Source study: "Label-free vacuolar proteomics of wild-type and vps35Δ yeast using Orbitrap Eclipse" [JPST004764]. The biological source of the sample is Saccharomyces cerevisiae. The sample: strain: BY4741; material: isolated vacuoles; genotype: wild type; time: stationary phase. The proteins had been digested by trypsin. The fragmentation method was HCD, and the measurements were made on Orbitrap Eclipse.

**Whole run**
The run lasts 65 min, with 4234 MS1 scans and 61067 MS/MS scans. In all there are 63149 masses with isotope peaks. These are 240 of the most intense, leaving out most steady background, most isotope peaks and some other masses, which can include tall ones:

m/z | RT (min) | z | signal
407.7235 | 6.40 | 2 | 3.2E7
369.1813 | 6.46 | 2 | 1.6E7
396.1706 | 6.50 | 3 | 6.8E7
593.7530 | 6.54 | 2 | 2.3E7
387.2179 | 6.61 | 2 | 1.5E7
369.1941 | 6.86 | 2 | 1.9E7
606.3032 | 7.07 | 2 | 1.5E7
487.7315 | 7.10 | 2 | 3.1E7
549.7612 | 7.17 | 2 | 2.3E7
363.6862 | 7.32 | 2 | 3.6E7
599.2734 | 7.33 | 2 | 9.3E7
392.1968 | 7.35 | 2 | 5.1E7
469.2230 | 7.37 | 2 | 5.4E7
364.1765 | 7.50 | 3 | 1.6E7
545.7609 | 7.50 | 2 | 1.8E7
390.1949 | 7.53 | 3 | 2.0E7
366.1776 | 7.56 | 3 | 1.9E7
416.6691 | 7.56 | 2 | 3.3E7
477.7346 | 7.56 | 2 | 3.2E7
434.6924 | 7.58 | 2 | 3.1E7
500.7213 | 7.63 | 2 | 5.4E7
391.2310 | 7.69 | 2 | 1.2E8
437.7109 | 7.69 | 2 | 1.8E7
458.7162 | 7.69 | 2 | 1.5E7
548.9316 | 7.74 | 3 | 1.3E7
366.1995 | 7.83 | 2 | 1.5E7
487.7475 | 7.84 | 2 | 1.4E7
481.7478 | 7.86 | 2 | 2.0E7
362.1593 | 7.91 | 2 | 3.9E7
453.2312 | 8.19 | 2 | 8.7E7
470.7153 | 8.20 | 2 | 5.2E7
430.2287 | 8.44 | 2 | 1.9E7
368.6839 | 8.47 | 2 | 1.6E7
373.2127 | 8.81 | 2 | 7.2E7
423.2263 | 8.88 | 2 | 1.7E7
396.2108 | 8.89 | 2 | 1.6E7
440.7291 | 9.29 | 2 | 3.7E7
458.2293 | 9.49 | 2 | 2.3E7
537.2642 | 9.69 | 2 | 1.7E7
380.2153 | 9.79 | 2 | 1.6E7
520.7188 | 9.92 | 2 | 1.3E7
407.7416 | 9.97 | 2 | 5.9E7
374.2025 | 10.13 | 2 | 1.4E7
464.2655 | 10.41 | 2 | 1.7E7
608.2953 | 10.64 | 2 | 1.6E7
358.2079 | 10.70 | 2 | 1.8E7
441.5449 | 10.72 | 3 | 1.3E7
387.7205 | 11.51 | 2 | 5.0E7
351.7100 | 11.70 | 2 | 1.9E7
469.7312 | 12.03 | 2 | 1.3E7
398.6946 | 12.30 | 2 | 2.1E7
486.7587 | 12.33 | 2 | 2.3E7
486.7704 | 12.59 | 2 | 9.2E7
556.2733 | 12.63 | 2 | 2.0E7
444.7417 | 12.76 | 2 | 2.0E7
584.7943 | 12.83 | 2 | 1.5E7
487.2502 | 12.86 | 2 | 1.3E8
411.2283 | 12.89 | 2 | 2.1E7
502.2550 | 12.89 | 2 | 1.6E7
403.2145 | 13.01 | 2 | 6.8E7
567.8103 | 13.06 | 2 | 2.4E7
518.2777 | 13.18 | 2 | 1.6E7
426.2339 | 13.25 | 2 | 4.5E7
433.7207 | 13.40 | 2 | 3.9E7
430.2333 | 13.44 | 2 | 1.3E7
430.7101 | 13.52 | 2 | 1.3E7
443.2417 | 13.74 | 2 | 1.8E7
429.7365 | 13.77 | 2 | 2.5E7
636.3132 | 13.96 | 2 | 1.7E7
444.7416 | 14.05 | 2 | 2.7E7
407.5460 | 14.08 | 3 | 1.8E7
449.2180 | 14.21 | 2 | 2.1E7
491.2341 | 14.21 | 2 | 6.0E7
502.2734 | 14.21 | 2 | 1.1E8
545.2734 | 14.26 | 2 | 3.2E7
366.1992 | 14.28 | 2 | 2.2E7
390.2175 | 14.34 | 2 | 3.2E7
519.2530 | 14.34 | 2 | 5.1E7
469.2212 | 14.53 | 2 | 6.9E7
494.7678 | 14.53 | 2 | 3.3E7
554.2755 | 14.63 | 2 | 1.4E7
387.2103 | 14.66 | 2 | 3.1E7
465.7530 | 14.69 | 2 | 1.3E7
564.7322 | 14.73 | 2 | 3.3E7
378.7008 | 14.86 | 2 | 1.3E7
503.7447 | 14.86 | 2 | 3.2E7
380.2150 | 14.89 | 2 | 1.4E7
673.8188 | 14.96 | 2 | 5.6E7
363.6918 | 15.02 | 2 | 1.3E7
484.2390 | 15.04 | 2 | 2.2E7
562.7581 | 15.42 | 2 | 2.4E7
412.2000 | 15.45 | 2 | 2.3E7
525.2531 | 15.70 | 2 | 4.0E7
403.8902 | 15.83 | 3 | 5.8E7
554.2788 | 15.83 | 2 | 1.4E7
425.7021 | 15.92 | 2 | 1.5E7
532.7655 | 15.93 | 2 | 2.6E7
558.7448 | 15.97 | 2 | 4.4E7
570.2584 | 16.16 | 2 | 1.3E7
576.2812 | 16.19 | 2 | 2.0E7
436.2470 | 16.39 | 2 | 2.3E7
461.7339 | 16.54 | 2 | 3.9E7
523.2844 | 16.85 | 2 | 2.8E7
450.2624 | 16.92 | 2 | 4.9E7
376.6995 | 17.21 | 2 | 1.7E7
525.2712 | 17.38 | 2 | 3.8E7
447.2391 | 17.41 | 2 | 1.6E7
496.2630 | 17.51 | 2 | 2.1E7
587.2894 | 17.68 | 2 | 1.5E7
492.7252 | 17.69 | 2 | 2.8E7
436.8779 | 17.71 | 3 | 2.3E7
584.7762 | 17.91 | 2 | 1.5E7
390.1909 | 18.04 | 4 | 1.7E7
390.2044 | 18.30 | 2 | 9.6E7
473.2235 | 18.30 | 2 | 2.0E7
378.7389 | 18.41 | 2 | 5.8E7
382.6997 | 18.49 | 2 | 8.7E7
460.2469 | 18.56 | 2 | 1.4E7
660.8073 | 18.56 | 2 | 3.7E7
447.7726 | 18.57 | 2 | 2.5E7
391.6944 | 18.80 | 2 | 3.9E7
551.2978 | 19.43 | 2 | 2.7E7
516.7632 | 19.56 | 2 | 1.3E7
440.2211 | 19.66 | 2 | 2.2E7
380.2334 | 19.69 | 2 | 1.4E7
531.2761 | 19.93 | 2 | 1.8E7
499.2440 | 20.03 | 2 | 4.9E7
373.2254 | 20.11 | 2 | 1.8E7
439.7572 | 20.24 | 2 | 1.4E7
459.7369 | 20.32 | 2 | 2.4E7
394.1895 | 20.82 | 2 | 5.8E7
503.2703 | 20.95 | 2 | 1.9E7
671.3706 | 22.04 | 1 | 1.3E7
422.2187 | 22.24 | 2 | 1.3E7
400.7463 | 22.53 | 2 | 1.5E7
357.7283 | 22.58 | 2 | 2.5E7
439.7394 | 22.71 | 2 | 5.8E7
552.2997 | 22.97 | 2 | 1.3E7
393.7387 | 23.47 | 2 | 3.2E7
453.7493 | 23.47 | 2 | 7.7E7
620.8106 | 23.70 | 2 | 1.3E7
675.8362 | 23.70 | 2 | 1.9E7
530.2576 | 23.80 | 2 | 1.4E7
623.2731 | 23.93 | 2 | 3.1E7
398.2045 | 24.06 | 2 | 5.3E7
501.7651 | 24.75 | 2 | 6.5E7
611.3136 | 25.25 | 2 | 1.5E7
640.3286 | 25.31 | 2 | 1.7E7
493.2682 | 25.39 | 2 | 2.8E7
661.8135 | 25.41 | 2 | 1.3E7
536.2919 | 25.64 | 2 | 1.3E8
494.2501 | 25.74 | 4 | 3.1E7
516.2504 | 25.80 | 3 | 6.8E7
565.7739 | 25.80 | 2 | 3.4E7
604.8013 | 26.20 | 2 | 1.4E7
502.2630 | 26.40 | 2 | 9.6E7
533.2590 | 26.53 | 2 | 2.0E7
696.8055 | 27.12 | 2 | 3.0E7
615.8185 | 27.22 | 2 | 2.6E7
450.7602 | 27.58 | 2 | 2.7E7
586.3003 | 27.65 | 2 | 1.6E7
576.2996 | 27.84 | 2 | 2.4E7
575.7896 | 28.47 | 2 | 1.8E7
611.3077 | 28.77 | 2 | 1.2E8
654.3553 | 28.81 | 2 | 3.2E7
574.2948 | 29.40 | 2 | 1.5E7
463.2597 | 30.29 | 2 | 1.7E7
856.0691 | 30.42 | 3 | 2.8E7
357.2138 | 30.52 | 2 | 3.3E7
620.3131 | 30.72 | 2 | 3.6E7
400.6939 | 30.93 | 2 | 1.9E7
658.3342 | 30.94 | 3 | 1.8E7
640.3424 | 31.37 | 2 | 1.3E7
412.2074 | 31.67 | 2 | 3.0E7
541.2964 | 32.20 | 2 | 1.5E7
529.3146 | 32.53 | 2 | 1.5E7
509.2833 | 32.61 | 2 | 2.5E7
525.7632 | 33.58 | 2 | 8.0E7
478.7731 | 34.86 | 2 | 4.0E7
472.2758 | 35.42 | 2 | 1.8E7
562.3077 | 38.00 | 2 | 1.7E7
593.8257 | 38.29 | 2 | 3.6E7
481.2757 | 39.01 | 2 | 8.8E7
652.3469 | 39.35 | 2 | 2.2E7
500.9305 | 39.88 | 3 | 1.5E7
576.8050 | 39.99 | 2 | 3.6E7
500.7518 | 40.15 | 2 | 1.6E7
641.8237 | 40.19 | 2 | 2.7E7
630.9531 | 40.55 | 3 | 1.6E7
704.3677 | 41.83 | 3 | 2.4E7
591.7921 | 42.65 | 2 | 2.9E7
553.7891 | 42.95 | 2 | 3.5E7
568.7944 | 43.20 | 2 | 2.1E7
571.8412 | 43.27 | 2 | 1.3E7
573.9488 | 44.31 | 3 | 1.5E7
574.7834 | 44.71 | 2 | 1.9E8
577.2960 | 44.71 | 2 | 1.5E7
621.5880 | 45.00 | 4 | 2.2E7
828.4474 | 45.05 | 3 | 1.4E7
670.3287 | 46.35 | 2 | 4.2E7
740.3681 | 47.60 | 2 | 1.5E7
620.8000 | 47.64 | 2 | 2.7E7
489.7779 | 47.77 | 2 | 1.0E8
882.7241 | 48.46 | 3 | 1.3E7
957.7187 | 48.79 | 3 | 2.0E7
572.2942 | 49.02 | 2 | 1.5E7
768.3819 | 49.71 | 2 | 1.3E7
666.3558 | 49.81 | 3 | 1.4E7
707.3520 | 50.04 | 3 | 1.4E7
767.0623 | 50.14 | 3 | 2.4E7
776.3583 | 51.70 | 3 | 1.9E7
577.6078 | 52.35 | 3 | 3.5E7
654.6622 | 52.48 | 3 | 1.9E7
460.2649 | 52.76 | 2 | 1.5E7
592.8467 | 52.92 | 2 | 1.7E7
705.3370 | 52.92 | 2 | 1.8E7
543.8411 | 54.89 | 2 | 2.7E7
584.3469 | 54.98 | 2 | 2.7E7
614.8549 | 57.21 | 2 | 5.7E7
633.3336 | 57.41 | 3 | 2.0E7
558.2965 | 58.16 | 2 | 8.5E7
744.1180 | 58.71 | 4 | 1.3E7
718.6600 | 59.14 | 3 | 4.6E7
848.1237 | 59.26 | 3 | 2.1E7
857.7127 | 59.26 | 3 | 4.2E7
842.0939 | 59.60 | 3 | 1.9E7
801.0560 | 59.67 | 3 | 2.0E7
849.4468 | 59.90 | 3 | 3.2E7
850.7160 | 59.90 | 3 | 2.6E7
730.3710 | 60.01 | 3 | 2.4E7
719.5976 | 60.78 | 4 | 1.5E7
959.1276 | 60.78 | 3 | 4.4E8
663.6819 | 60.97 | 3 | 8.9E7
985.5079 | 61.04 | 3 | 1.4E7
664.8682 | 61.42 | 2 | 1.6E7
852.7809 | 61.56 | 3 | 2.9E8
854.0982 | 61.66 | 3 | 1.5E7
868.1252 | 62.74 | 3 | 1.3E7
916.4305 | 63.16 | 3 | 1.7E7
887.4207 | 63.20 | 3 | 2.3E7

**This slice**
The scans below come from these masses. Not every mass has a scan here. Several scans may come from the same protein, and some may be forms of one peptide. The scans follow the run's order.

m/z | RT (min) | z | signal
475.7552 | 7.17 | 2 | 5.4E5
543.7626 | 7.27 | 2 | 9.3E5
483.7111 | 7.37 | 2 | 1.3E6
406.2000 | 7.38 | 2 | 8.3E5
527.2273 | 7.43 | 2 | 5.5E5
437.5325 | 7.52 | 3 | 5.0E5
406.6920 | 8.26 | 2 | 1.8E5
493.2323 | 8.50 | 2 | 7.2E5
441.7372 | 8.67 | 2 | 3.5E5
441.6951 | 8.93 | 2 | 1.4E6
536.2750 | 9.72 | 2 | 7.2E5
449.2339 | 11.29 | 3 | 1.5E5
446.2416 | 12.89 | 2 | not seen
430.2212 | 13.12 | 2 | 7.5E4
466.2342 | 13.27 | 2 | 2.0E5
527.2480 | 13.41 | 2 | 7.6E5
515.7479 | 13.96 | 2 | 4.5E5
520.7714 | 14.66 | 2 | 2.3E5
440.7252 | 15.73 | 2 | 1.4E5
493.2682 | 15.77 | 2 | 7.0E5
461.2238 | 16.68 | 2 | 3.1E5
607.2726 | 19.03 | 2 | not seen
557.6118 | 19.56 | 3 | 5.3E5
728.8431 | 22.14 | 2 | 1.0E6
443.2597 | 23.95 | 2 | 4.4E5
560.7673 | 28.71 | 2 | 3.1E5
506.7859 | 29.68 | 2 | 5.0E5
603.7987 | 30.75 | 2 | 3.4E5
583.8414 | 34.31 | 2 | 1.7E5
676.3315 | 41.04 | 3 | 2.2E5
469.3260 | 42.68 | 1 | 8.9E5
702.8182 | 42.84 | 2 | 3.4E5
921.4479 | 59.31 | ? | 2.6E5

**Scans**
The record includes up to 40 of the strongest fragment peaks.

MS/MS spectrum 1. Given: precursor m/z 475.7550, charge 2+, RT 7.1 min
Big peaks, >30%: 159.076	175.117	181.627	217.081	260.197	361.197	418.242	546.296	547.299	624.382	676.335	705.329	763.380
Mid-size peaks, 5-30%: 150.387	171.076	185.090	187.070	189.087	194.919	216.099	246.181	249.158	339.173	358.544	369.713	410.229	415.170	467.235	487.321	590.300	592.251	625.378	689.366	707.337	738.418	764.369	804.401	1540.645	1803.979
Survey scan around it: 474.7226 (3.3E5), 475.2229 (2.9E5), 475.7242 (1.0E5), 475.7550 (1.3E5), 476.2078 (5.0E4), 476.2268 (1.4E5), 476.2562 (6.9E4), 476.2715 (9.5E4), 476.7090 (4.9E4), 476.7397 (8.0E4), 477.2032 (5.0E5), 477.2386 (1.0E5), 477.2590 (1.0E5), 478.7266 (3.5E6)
Peak annotations: 246.181 y2, 487.321 y4, 624.382 y5, 738.418 y6, 369.713 y6++, 418.242 y7++, 592.251 b5, 705.329 b6, 804.401 b7, 361.197 y6-NH3++, 185.090 a2, 467.235 precursor-NH3++, 590.300 int(PNHQL)
Proposed peptide: DPNHQLVK (confidence 99%)

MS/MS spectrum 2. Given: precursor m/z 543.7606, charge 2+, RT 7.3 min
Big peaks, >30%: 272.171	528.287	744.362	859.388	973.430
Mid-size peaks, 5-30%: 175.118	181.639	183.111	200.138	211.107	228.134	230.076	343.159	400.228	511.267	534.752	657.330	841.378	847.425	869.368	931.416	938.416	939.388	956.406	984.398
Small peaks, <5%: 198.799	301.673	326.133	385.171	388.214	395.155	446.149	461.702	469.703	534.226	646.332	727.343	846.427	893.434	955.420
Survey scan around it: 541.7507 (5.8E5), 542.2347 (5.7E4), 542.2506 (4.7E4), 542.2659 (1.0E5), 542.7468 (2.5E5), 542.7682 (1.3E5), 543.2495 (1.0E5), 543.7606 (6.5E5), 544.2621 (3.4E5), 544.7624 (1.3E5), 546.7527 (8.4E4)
Peak annotations: 175.118 y1, 272.171 y2, 400.228 y3, 528.287 y4, 657.330 y5, 744.362 y6, 859.388 y7, 973.430 y8, 228.134 b2, 343.159 b3, 841.378 y7-H2O, 955.420 y8-H2O, 956.406 y8-NH3, 211.107 b2-NH3, 326.133 b3-NH3, 200.138 a2, 534.752 precursor-H2O++, 230.076 int(ND), 446.149 int(NDSE)
Proposed peptide: INDSEQQPR (confidence 99%)

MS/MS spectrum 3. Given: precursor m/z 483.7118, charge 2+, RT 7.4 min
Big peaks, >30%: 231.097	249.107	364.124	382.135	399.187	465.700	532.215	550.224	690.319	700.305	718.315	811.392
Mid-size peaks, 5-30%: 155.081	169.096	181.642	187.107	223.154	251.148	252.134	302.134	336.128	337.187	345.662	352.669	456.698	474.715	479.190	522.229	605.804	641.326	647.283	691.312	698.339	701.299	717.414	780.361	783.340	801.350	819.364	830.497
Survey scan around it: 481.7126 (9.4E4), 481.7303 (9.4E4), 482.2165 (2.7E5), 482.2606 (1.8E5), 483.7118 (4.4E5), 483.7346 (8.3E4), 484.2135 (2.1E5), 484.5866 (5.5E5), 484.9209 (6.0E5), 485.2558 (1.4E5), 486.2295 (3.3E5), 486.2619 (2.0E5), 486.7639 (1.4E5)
Peak annotations: 249.107 y2, 382.135 b3, 479.190 b4, 550.224 b5, 647.283 b6, 718.315 b7, 819.364 b8, 231.097 y2-H2O, 302.134 y3-H2O, 399.187 y4-H2O, 352.669 y7-H2O++, 364.124 b3-H2O, 532.215 b5-H2O, 700.305 b7-H2O, 801.350 b8-H2O, 522.229 a5, 690.319 a7, 169.096 int(PA), 337.187 int(PAPA)
Proposed peptide: EDHPAPATE (confidence 99%)

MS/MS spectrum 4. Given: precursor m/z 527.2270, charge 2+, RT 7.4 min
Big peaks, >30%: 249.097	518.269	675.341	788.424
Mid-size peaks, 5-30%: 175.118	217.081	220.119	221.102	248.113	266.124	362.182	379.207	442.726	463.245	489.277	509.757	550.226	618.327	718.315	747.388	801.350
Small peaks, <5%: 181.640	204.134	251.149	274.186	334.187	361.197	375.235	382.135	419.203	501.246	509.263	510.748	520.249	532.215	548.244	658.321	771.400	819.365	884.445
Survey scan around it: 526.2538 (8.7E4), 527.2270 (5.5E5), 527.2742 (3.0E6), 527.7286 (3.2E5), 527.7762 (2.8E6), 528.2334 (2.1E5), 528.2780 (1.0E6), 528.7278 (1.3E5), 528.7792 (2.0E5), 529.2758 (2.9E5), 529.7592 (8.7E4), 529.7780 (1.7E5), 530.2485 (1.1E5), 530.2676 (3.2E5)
Compared with scan 3, this peptide measures about 87.03 Da heavier. Shared peaks include that scan's b3, b5, b7 and b8.
Peak annotations: 382.135 b3, 550.226 b5, 718.315 b7, 819.365 b8, 532.215 b5-H2O, 801.350 b8-H2O, 217.081 a2
Proposed peptide: EDHPAPATES (confidence 80%) or anything else (confidence 20%)

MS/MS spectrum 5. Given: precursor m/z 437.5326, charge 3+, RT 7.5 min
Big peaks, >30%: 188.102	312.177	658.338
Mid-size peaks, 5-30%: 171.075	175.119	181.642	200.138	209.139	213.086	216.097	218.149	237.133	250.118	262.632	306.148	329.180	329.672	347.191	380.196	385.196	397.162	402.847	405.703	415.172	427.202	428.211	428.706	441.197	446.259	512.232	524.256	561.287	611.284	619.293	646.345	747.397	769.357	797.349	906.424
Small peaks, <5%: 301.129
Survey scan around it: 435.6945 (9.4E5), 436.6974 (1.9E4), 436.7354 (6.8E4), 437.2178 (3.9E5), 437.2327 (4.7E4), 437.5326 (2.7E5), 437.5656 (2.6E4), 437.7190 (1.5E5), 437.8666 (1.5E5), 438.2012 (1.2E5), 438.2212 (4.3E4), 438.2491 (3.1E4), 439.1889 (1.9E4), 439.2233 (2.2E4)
Peak annotations: 175.119 y1, 312.177 y2, 427.202 y3, 524.256 y4, 262.632 y4++, 611.284 y5, 306.148 y5++, 797.349 y7, 415.172 b3, 397.162 b3-H2O, 250.118 a2
Proposed peptide: NYHVGESPDHR (confidence 99%)

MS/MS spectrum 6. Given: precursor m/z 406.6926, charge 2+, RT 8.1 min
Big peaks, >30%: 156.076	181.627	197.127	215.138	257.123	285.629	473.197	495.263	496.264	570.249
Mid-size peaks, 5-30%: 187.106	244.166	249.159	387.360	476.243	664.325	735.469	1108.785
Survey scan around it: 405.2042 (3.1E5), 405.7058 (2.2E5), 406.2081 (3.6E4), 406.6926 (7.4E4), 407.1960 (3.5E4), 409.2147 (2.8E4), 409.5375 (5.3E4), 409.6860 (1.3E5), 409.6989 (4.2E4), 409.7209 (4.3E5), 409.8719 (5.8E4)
Peak annotations: 156.076 y1, 257.123 y2, 473.197 y4, 570.249 y5, 285.629 y5++, 215.138 a2
Proposed peptide: EIPSETH (confidence 98%)

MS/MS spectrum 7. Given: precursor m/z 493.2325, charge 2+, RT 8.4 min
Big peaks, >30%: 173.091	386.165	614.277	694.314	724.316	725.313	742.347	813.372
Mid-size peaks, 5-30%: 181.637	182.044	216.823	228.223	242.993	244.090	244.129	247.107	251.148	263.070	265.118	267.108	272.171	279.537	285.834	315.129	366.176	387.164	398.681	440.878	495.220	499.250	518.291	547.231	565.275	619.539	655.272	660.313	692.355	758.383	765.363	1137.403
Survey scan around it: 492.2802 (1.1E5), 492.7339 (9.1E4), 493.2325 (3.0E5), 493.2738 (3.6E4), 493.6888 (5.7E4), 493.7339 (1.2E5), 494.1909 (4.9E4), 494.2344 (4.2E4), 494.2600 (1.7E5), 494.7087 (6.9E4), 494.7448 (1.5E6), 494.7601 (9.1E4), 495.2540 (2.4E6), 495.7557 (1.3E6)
Peak annotations: 386.165 y3, 499.250 y4, 614.277 y5, 813.372 y7, 173.091 b2, 244.129 b3, 725.313 y6-NH3, 244.090 int(QD), 251.148 int(IH), 267.108 int(HE), 315.129 int(AQD), 366.176 int(DIH), 495.220 int(DIHE)
Proposed peptide: TAAQDIHET (confidence 99%)

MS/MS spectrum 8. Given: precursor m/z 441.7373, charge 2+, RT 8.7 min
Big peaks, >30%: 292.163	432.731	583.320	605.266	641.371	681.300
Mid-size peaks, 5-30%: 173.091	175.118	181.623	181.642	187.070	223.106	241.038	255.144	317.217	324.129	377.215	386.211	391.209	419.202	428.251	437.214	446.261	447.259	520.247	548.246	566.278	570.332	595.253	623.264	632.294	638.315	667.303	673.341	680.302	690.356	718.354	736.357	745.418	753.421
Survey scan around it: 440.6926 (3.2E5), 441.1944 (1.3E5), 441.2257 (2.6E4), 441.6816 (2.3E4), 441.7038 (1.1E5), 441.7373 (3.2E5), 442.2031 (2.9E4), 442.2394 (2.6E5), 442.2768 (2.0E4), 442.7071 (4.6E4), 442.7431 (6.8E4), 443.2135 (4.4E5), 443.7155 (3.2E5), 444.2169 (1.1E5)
Peak annotations: 317.217 y3, 446.261 y4, 583.320 y5, 292.163 y5++, 753.421 y7, 377.215 y7++, 187.070 b2, 437.214 b4, 736.357 b7, 428.251 y4-H2O, 419.202 b4-H2O, 548.246 b5-H2O, 605.266 b6-H2O, 718.354 b7-H2O, 432.731 precursor-H2O++, 324.129 int(HEG)
Proposed peptide: EGLHEGLK (confidence 99%)

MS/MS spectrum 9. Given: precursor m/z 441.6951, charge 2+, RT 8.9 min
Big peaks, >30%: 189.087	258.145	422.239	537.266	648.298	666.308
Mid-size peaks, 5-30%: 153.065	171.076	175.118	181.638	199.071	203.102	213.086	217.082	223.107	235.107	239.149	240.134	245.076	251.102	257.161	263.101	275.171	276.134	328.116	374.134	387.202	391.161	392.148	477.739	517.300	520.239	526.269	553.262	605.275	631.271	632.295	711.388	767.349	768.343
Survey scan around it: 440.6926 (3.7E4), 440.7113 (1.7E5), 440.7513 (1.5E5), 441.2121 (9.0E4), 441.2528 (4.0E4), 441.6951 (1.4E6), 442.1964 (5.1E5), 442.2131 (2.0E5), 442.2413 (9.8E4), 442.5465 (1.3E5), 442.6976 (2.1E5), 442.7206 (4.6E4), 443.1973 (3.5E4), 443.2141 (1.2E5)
Peak annotations: 275.171 y2, 422.239 y3, 537.266 y4, 666.308 y5, 767.349 y6, 217.082 b2, 257.161 y2-H2O, 258.145 y2-NH3, 520.239 y4-NH3, 648.298 y5-H2O, 199.071 b2-H2O, 328.116 b3-H2O, 189.087 a2, 235.107 int(DF-CO), 245.076 int(ED), 263.101 int(DF), 276.134 int(FQ), 374.134 int(EDF-H2O), 391.161 int(DFQ), 392.148 int(EDF)
Proposed peptide: DTEDFQK (confidence 99%)

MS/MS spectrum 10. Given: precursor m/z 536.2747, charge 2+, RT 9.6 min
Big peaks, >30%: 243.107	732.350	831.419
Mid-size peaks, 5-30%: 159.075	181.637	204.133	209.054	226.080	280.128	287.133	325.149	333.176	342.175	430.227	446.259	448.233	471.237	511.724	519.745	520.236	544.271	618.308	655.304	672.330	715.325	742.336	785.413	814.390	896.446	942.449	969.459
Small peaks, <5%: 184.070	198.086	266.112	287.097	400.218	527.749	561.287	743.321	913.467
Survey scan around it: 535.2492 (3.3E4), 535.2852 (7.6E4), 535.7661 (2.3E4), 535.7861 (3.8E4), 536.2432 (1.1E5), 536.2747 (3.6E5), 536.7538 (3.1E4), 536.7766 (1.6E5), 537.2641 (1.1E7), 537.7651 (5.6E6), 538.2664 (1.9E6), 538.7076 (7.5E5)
Peak annotations: 204.133 y2, 333.176 y3, 430.227 y4, 544.271 y5, 672.330 y6, 785.413 y7, 913.467 y8, 159.075 b2, 287.133 b3, 400.218 b4, 655.304 y6-NH3, 896.446 y8-NH3, 448.233 y8-H2O++
Proposed peptide: SAQLQNPEGK (confidence 99%)

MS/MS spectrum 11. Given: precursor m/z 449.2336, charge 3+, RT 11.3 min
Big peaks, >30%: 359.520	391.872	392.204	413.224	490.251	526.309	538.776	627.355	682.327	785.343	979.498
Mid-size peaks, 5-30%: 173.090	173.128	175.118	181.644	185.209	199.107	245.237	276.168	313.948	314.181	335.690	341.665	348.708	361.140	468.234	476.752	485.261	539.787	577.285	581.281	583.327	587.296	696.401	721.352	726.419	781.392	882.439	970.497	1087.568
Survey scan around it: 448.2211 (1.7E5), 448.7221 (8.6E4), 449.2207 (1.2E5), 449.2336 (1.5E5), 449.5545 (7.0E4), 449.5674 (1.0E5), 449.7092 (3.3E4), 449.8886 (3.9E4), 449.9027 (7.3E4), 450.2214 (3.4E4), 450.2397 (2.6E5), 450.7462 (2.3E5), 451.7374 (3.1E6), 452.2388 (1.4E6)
Peak annotations: 175.118 y1, 581.281 y5, 682.327 y6, 341.665 y6++, 781.392 y7, 882.439 y8, 979.498 y9, 490.251 y9++, 538.776 y10++, 359.520 y10+++, 587.296 y11++, 391.872 y11+++, 173.090 b2, 577.285 b12-H2O++, 392.204 y11+++ isotope
Proposed peptide: TAPPPTVTGPHDR (confidence 99%)
Probable co-eluting peptide: AGTM[Oxidation]NEVTLHTR (3+, m/z 449.22): 276.168 y2, 413.224 y3, 526.309 y4, 627.355 y5, 726.419 y6

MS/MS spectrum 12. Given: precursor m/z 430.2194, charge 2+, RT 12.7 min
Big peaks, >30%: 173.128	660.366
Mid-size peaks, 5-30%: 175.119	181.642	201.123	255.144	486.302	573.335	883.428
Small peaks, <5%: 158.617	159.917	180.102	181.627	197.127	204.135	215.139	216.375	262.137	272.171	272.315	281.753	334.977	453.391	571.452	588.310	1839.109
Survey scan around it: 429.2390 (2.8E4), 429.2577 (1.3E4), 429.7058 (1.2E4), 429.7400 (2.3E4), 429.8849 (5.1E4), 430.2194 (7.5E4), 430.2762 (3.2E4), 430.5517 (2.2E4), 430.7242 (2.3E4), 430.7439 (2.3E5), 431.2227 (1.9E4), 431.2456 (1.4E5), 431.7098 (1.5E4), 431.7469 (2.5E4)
Peak annotations: 175.119 y1, 272.171 y2, 486.302 y4, 573.335 y5, 255.144 y2-NH3
Proposed peptide: [Acetyl]-M[Oxidation]PSLTPR (confidence 85%) or anything else (confidence 15%)

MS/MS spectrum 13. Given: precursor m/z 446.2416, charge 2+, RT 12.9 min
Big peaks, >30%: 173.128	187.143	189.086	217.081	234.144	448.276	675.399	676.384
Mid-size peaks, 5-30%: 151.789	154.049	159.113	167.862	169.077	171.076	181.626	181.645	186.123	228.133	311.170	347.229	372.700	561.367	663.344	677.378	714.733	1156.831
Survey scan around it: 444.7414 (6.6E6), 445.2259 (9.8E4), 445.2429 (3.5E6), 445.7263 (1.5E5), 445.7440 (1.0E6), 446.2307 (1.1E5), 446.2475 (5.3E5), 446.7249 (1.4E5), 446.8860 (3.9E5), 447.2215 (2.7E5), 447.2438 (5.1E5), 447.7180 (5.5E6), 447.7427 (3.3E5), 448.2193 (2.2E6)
Peak annotations: 234.144 y2, 347.229 y3, 448.276 y4, 675.399 y6, 217.081 b2, 189.086 a2, 228.133 int(NI)
Proposed peptide: SENITISK (confidence 99%)

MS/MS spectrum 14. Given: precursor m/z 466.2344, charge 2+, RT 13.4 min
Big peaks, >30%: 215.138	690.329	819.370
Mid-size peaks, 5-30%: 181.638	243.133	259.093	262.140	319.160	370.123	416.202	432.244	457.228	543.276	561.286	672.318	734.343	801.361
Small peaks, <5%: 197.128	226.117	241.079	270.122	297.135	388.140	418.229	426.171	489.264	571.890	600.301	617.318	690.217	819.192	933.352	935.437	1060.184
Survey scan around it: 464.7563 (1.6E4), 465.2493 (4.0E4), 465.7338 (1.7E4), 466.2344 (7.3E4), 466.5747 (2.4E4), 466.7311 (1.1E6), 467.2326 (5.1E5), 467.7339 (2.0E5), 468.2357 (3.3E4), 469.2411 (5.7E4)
Peak annotations: 262.140 y2, 319.160 y3, 418.229 y4, 489.264 y5, 617.318 y6, 600.301 y6-NH3, 297.135 b2-H2O, 426.171 b3-NH3, 457.228 precursor-H2O++
Proposed peptide: QWQAVGDK (confidence 90%)

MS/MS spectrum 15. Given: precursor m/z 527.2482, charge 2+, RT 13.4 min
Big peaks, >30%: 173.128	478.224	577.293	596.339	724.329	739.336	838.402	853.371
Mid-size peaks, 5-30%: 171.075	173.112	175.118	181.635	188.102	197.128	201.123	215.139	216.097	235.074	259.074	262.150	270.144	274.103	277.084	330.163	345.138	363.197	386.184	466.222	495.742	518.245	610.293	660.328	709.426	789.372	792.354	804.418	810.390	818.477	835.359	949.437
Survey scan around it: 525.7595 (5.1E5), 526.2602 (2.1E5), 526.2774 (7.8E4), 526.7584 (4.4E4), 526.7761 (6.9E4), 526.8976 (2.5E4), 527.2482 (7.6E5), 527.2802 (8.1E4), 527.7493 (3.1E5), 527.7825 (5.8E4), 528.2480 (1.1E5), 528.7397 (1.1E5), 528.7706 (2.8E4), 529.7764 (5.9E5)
Peak annotations: 175.118 y1, 262.150 y2, 363.197 y3, 478.224 y4, 577.293 y5, 724.329 y6, 853.371 y7, 201.123 b2, 330.163 b3, 660.328 y6-CH4SO, 789.372 y7-CH4SO, 835.359 y7-H2O, 173.128 a2, 518.245 precursor-H2O++, 259.074 int(EM[Oxidation]-H2O), 277.084 int(EM[Oxidation])
Proposed peptide: SLEM[Oxidation]VDTSR (confidence 99%)

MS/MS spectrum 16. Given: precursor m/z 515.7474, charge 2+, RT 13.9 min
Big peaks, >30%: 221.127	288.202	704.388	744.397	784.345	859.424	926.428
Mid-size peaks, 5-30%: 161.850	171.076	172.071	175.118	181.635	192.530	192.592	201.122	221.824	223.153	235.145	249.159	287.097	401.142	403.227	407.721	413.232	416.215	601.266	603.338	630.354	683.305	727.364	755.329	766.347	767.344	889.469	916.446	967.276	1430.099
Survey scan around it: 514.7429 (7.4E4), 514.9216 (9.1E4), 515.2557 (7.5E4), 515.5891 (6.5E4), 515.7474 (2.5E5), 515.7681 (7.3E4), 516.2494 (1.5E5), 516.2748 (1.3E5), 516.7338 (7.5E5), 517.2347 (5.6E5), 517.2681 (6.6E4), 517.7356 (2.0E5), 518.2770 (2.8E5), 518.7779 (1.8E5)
Peak annotations: 175.118 y1, 288.202 y2, 403.227 y3, 630.354 y5, 744.397 y6, 859.424 y7, 916.446 y8, 172.071 b2, 287.097 b3, 401.142 b4, 727.364 y6-NH3
Proposed peptide: NGDNINDIR (confidence 99%)

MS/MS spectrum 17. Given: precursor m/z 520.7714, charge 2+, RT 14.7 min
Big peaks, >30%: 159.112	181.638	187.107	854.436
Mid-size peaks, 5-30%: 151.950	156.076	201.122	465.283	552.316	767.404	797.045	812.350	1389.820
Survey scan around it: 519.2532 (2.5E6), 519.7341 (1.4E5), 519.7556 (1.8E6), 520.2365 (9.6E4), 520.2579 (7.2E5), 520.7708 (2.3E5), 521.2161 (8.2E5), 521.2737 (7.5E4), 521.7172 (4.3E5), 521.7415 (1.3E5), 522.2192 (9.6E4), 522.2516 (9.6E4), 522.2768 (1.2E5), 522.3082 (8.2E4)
Peak annotations: 156.076 y1, 465.283 y4, 552.316 y5, 767.404 y7, 854.436 y8, 187.107 b2, 159.112 a2
Proposed peptide: SVSSQSPIVH (confidence 99%)

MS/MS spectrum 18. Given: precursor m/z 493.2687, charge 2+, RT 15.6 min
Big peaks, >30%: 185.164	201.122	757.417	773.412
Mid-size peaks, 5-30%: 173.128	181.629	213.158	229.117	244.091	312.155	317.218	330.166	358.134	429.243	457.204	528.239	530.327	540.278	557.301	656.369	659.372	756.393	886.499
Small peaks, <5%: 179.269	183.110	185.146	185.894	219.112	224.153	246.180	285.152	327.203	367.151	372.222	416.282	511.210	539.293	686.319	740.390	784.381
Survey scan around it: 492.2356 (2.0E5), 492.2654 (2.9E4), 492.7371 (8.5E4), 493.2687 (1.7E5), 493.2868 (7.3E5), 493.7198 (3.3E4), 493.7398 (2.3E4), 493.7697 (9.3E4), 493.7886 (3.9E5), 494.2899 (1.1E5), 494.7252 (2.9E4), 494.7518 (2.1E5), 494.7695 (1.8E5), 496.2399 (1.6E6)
Peak annotations: 372.222 y3, 429.243 y4, 656.369 y6, 757.417 y7, 229.117 b2, 330.166 b3, 540.278 y5-NH3, 740.390 y7-NH3, 312.155 b3-H2O, 201.122 a2, 285.152 int(VQG)
Proposed peptide: DITVQGPQK (confidence 99%)

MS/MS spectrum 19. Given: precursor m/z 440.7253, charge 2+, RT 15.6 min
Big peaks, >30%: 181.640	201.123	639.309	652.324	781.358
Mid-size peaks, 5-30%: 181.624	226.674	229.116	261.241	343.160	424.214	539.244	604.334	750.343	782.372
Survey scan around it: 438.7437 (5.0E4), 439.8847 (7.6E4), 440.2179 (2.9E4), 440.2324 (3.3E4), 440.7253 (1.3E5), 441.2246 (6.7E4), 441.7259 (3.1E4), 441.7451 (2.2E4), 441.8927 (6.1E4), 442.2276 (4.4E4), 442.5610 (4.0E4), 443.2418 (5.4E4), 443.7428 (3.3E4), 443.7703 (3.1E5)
Peak annotations: 424.214 y3, 539.244 y4, 652.324 y5, 781.358 y6, 229.116 b2, 201.123 a2, 343.160 int(IDN)
Proposed peptide: VEIDNYK (confidence 98%)

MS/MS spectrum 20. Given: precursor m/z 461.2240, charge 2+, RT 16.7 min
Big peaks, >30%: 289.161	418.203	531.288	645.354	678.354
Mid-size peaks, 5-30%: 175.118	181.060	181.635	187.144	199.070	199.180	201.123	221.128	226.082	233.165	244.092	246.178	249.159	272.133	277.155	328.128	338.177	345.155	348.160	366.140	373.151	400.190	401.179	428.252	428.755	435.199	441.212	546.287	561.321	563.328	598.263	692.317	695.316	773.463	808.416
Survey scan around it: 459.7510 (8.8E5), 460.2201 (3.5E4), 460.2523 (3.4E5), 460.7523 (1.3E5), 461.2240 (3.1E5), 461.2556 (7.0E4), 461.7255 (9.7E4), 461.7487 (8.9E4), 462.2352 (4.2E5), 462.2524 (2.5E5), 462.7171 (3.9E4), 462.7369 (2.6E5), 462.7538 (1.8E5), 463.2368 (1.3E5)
Peak annotations: 175.118 y1, 289.161 y2, 418.203 y3, 531.288 y4, 678.354 y5, 244.092 b2, 272.133 y2-NH3, 400.190 y3-H2O, 401.179 y3-NH3, 226.082 b2-H2O, 373.151 b3-H2O
Proposed peptide: ENFIENR (confidence 99%)

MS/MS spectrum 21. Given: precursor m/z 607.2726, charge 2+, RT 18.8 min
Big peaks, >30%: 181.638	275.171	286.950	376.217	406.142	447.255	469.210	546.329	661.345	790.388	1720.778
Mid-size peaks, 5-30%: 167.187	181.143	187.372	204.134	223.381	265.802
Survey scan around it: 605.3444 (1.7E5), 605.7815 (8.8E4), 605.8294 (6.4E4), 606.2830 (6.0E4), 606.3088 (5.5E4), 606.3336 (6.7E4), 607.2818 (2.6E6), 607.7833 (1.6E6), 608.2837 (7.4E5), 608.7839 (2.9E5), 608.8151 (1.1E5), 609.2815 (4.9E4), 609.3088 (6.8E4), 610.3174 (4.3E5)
Peak annotations: 204.134 y2, 275.171 y3, 376.217 y4, 447.255 y5, 546.329 y6, 661.345 y7, 790.388 y8, 469.210 y9++, 406.142 b3-H2O
Proposed peptide: EFM[Oxidation]EDVATAGK (confidence 99%)

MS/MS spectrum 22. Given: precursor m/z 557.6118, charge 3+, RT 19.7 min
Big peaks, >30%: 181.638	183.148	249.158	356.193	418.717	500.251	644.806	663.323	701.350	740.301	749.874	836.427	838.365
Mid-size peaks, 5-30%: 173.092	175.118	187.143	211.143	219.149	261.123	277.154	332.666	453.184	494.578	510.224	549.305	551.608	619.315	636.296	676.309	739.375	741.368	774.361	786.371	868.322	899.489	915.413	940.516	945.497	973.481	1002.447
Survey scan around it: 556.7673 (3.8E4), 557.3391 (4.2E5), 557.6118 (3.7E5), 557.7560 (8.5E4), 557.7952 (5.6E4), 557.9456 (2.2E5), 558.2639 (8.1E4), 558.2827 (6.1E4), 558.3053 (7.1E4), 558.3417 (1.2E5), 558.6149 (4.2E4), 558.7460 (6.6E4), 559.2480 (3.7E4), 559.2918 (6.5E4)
Peak annotations: 175.118 y1, 739.375 y6, 836.427 y7, 418.717 y7++, 973.481 y8, 644.806 y11++, 701.350 y12++, 749.874 y13++, 500.251 y13+++, 173.092 b2, 636.296 y11-NH3++, 551.608 precursor-H2O+++, 183.148 int(PL-CO), 211.143 int(PL), 453.184 int(NSNH), 663.323 int(PLNSNH)
Proposed peptide: ATPLNSNHPSYNSIR (confidence 99%)

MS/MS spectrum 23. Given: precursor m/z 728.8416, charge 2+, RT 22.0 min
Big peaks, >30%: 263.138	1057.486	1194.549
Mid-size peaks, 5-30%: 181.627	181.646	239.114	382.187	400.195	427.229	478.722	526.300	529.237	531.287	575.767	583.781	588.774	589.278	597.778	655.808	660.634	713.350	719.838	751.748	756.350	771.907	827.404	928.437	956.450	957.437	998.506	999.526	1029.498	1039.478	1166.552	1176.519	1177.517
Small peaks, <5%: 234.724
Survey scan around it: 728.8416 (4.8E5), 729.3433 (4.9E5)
Peak annotations: 263.138 y2, 400.195 y3, 928.437 y8, 529.237 b4, 713.350 b6, 827.404 b7, 956.450 b8, 478.722 b8++, 1057.486 b9, 1194.549 b10, 597.778 b10++, 382.187 y3-H2O, 655.808 y11-NH3++, 1039.478 b9-H2O, 1176.519 b10-H2O, 1177.517 b10-NH3, 588.774 b10-H2O++, 1029.498 a9, 1166.552 a10, 719.838 precursor-H2O++, 239.114 int(TH), 589.278 b10-H2O++ isotope
Proposed peptide: ERQDAINETHPF (confidence 99%)

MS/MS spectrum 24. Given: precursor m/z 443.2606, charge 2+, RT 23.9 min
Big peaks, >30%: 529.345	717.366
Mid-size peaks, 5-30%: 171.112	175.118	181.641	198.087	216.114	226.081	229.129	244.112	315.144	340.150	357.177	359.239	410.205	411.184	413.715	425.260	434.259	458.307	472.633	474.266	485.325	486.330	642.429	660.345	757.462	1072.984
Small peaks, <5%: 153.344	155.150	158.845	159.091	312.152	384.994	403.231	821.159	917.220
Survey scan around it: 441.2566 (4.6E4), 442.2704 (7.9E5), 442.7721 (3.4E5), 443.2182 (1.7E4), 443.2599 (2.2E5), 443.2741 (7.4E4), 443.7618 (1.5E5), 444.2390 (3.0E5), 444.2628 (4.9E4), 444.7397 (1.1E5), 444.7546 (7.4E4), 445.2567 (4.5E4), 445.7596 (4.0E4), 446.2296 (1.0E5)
Peak annotations: 175.118 y1, 359.239 y3, 458.307 y4, 529.345 y5, 642.429 y6, 757.462 y7, 357.177 b3, 229.129 y2-NH3, 226.081 b2-H2O, 340.150 b3-NH3, 410.205 b4-H2O, 411.184 b4-NH3, 434.259 precursor-H2O++, 171.112 int(AV)
Proposed peptide: QDLAVIAR (confidence 99%)

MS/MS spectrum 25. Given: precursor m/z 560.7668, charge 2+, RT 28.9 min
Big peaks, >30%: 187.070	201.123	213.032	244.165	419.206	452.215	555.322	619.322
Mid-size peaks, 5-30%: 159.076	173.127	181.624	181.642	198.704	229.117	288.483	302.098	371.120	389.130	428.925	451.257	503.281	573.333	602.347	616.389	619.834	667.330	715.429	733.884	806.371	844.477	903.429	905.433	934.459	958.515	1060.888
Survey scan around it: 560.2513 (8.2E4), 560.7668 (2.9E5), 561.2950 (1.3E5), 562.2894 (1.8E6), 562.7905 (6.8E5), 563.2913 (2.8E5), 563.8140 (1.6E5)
Peak annotations: 419.206 y3, 619.322 y5, 934.459 y8, 187.070 b2, 302.098 b3, 389.130 b4, 555.322 y5-CH4SO, 371.120 b4-H2O, 159.076 a2
Proposed peptide: DADSISLPM[Oxidation]R (confidence 99%)

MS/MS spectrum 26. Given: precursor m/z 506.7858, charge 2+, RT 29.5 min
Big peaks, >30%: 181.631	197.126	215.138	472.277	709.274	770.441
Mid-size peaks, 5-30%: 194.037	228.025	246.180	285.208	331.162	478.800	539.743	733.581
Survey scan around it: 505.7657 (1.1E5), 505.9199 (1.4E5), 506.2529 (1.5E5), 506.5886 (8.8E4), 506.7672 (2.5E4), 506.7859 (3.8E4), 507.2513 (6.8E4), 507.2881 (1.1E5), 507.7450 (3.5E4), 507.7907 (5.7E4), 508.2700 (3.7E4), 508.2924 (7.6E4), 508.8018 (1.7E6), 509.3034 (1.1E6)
Peak annotations: 246.180 y2, 472.277 y4, 770.441 y7, 215.138 a2
Proposed peptide: EIANLPEVK (confidence 80%) or anything else (confidence 20%)

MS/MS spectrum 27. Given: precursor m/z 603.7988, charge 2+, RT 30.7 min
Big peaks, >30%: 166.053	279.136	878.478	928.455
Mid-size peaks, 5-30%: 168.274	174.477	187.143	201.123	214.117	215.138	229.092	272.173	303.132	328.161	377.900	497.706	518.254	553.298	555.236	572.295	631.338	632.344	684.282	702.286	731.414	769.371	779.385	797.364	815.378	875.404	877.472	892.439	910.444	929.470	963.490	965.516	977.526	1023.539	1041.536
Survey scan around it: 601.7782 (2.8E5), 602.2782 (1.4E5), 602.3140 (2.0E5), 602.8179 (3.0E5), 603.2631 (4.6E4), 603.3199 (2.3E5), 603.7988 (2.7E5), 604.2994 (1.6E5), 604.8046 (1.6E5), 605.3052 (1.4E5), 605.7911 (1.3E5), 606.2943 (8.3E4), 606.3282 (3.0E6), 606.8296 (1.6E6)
Peak annotations: 166.053 y1, 279.136 y2, 877.472 y7, 702.286 b6, 815.378 b7, 928.455 b8, 1041.536 b9, 215.138 y2-CH4SO, 555.236 b5-H2O, 684.282 b6-H2O, 797.364 b7-H2O, 910.444 b8-H2O, 1023.539 b9-H2O
Proposed peptide: EAEKDEILLM[Oxidation] (confidence 99%)

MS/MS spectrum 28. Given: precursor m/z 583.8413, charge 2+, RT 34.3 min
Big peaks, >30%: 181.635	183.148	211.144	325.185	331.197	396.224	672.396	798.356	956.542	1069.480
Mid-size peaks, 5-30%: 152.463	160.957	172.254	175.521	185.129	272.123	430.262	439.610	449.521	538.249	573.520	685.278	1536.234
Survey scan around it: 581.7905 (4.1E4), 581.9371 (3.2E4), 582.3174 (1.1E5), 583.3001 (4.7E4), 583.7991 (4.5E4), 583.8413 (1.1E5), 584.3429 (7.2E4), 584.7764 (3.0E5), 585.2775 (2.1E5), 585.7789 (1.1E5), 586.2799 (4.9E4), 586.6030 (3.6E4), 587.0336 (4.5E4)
Peak annotations: 331.197 y3, 430.262 y4, 672.396 y6, 956.542 y9, 211.144 b2, 325.185 b3, 396.224 b4, 183.148 a2
Proposed peptide: PINAVIEVPSK (confidence 99%)

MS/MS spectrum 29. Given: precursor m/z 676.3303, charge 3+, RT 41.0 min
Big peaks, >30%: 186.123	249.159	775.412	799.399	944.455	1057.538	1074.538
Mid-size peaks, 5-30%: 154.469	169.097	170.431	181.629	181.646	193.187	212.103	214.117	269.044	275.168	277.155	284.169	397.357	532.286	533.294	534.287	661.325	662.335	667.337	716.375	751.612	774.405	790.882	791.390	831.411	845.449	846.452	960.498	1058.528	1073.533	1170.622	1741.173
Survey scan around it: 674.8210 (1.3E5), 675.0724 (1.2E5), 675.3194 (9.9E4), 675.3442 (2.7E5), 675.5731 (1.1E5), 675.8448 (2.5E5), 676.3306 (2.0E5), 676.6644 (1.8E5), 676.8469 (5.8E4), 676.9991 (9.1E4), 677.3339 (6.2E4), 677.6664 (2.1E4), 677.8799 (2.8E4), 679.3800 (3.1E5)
Peak annotations: 284.169 y2, 716.375 y6, 944.455 y8, 1057.538 y9, 1170.622 y10, 799.399 y14++, 214.117 b2, 790.882 y14-NH3++, 186.123 a2, 791.390 y14-NH3++ isotope
Proposed peptide: NVSEPNSELLNNFADVHK (confidence 90%)

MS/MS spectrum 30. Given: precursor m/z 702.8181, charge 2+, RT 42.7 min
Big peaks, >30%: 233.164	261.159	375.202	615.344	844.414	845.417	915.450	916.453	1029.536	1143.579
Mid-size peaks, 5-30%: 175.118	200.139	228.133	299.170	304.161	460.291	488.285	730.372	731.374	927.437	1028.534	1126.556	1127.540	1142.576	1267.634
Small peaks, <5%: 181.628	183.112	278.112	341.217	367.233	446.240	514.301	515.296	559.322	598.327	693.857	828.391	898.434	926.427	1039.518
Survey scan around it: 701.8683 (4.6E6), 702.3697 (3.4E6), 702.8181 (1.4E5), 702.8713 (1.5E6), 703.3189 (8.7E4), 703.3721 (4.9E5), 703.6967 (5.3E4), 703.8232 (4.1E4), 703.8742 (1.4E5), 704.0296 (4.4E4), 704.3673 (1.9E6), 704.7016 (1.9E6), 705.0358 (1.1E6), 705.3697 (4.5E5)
Peak annotations: 927.437 y7, 1127.540 y9, 278.112 b2
Proposed peptide: YNEADEFFIEK (confidence 60%) or anything else (confidence 40%)

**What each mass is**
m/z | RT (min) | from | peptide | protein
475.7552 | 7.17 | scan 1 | DPNHQLVK | NUP116
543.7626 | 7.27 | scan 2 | INDSEQQPR | SBP1
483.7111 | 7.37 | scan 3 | EDHPAPATE | VNX1
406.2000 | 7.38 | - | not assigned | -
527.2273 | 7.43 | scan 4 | EDHPAPATES (uncertain) | VNX1, if the peptide is right
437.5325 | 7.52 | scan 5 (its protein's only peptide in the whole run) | NYHVGESPDHR | LTP1 (rests on one peptide)
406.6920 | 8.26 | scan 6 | EIPSETH | RPS7A
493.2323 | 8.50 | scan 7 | TAAQDIHET | VNX1
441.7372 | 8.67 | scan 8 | EGLHEGLK | VNX1
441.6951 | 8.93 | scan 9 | DTEDFQK | RNR4
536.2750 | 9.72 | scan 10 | SAQLQNPEGK | RNR4
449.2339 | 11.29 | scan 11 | TAPPPTVTGPHDR | ATG14
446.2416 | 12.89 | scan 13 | SENITISK | ESS1
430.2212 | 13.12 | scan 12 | [Acetyl]-M[Oxidation]PSLTPR | SHB17
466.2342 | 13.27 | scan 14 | QWQAVGDK | VPS5
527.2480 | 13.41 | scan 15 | SLEM[Oxidation]VDTSR | VPS5
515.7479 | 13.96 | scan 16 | NGDNINDIR | SCP160
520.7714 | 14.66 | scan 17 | SVSSQSPIVH | VNX1
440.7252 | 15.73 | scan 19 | VEIDNYK | ATG14
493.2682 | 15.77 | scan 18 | DITVQGPQK | SCP160
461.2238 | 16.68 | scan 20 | ENFIENR | VPS5
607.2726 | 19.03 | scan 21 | EFM[Oxidation]EDVATAGK | RNR4
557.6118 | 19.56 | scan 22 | ATPLNSNHPSYNSIR | VNX1
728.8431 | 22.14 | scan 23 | ERQDAINETHPF | VNX1
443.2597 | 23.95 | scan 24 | QDLAVIAR | ISC1
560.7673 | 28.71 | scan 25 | DADSISLPM[Oxidation]R | SBP1
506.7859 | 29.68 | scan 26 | EIANLPEVK (uncertain) | RNR4, if the peptide is right
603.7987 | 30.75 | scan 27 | EAEKDEILLM[Oxidation] | RNR4
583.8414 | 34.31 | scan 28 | PINAVIEVPSK | SCP160
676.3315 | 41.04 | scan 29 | NVSEPNSELLNNFADVHK | VPS5
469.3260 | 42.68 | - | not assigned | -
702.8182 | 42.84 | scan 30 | YNEADEFFIEK (uncertain) | VPS5, if the peptide is right
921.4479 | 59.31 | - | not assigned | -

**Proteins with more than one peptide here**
- Scans 2 and 25: 2 peptides of Single-stranded nucleic acid-binding protein (SBP1, P10080). These scans cover residues 17-25 and 209-218 of its 294 residues.
- Scans 3, 7, 8, 17, 22 and 23: 6 peptides of Low affinity vacuolar monovalent cation/H(+) antiporter (VNX1, P42839). These scans cover residues 55-62, 73-82, 190-201, 220-228, 344-352 and 364-378 of its 908 residues. Scan 4 may belong here too.
- Scans 9, 10, 21 and 27: 4 peptides of Ribonucleoside-diphosphate reductase small chain 2 (RNR4, P49723). These scans cover residues 20-29, 67-73, 105-114 and 302-312 of its 345 residues. Scan 26 may belong here too.
- Scans 11 and 19: 2 peptides of Autophagy-related protein 14 (ATG14, P38270). These scans cover residues 114-120 and 327-339 of its 344 residues.
- Scans 14, 15, 20 and 29: 4 peptides of Vacuolar protein sorting-associated protein 5 (VPS5, Q92331). These scans cover residues 354-360, 485-493, 514-531 and 622-629 of its 675 residues. Scan 30 may belong here too.
- Scans 16, 18 and 28: 3 peptides of Protein SCP160 (SCP160, P06105). These scans cover residues 177-187, 801-809 and 912-920 of its 1222 residues.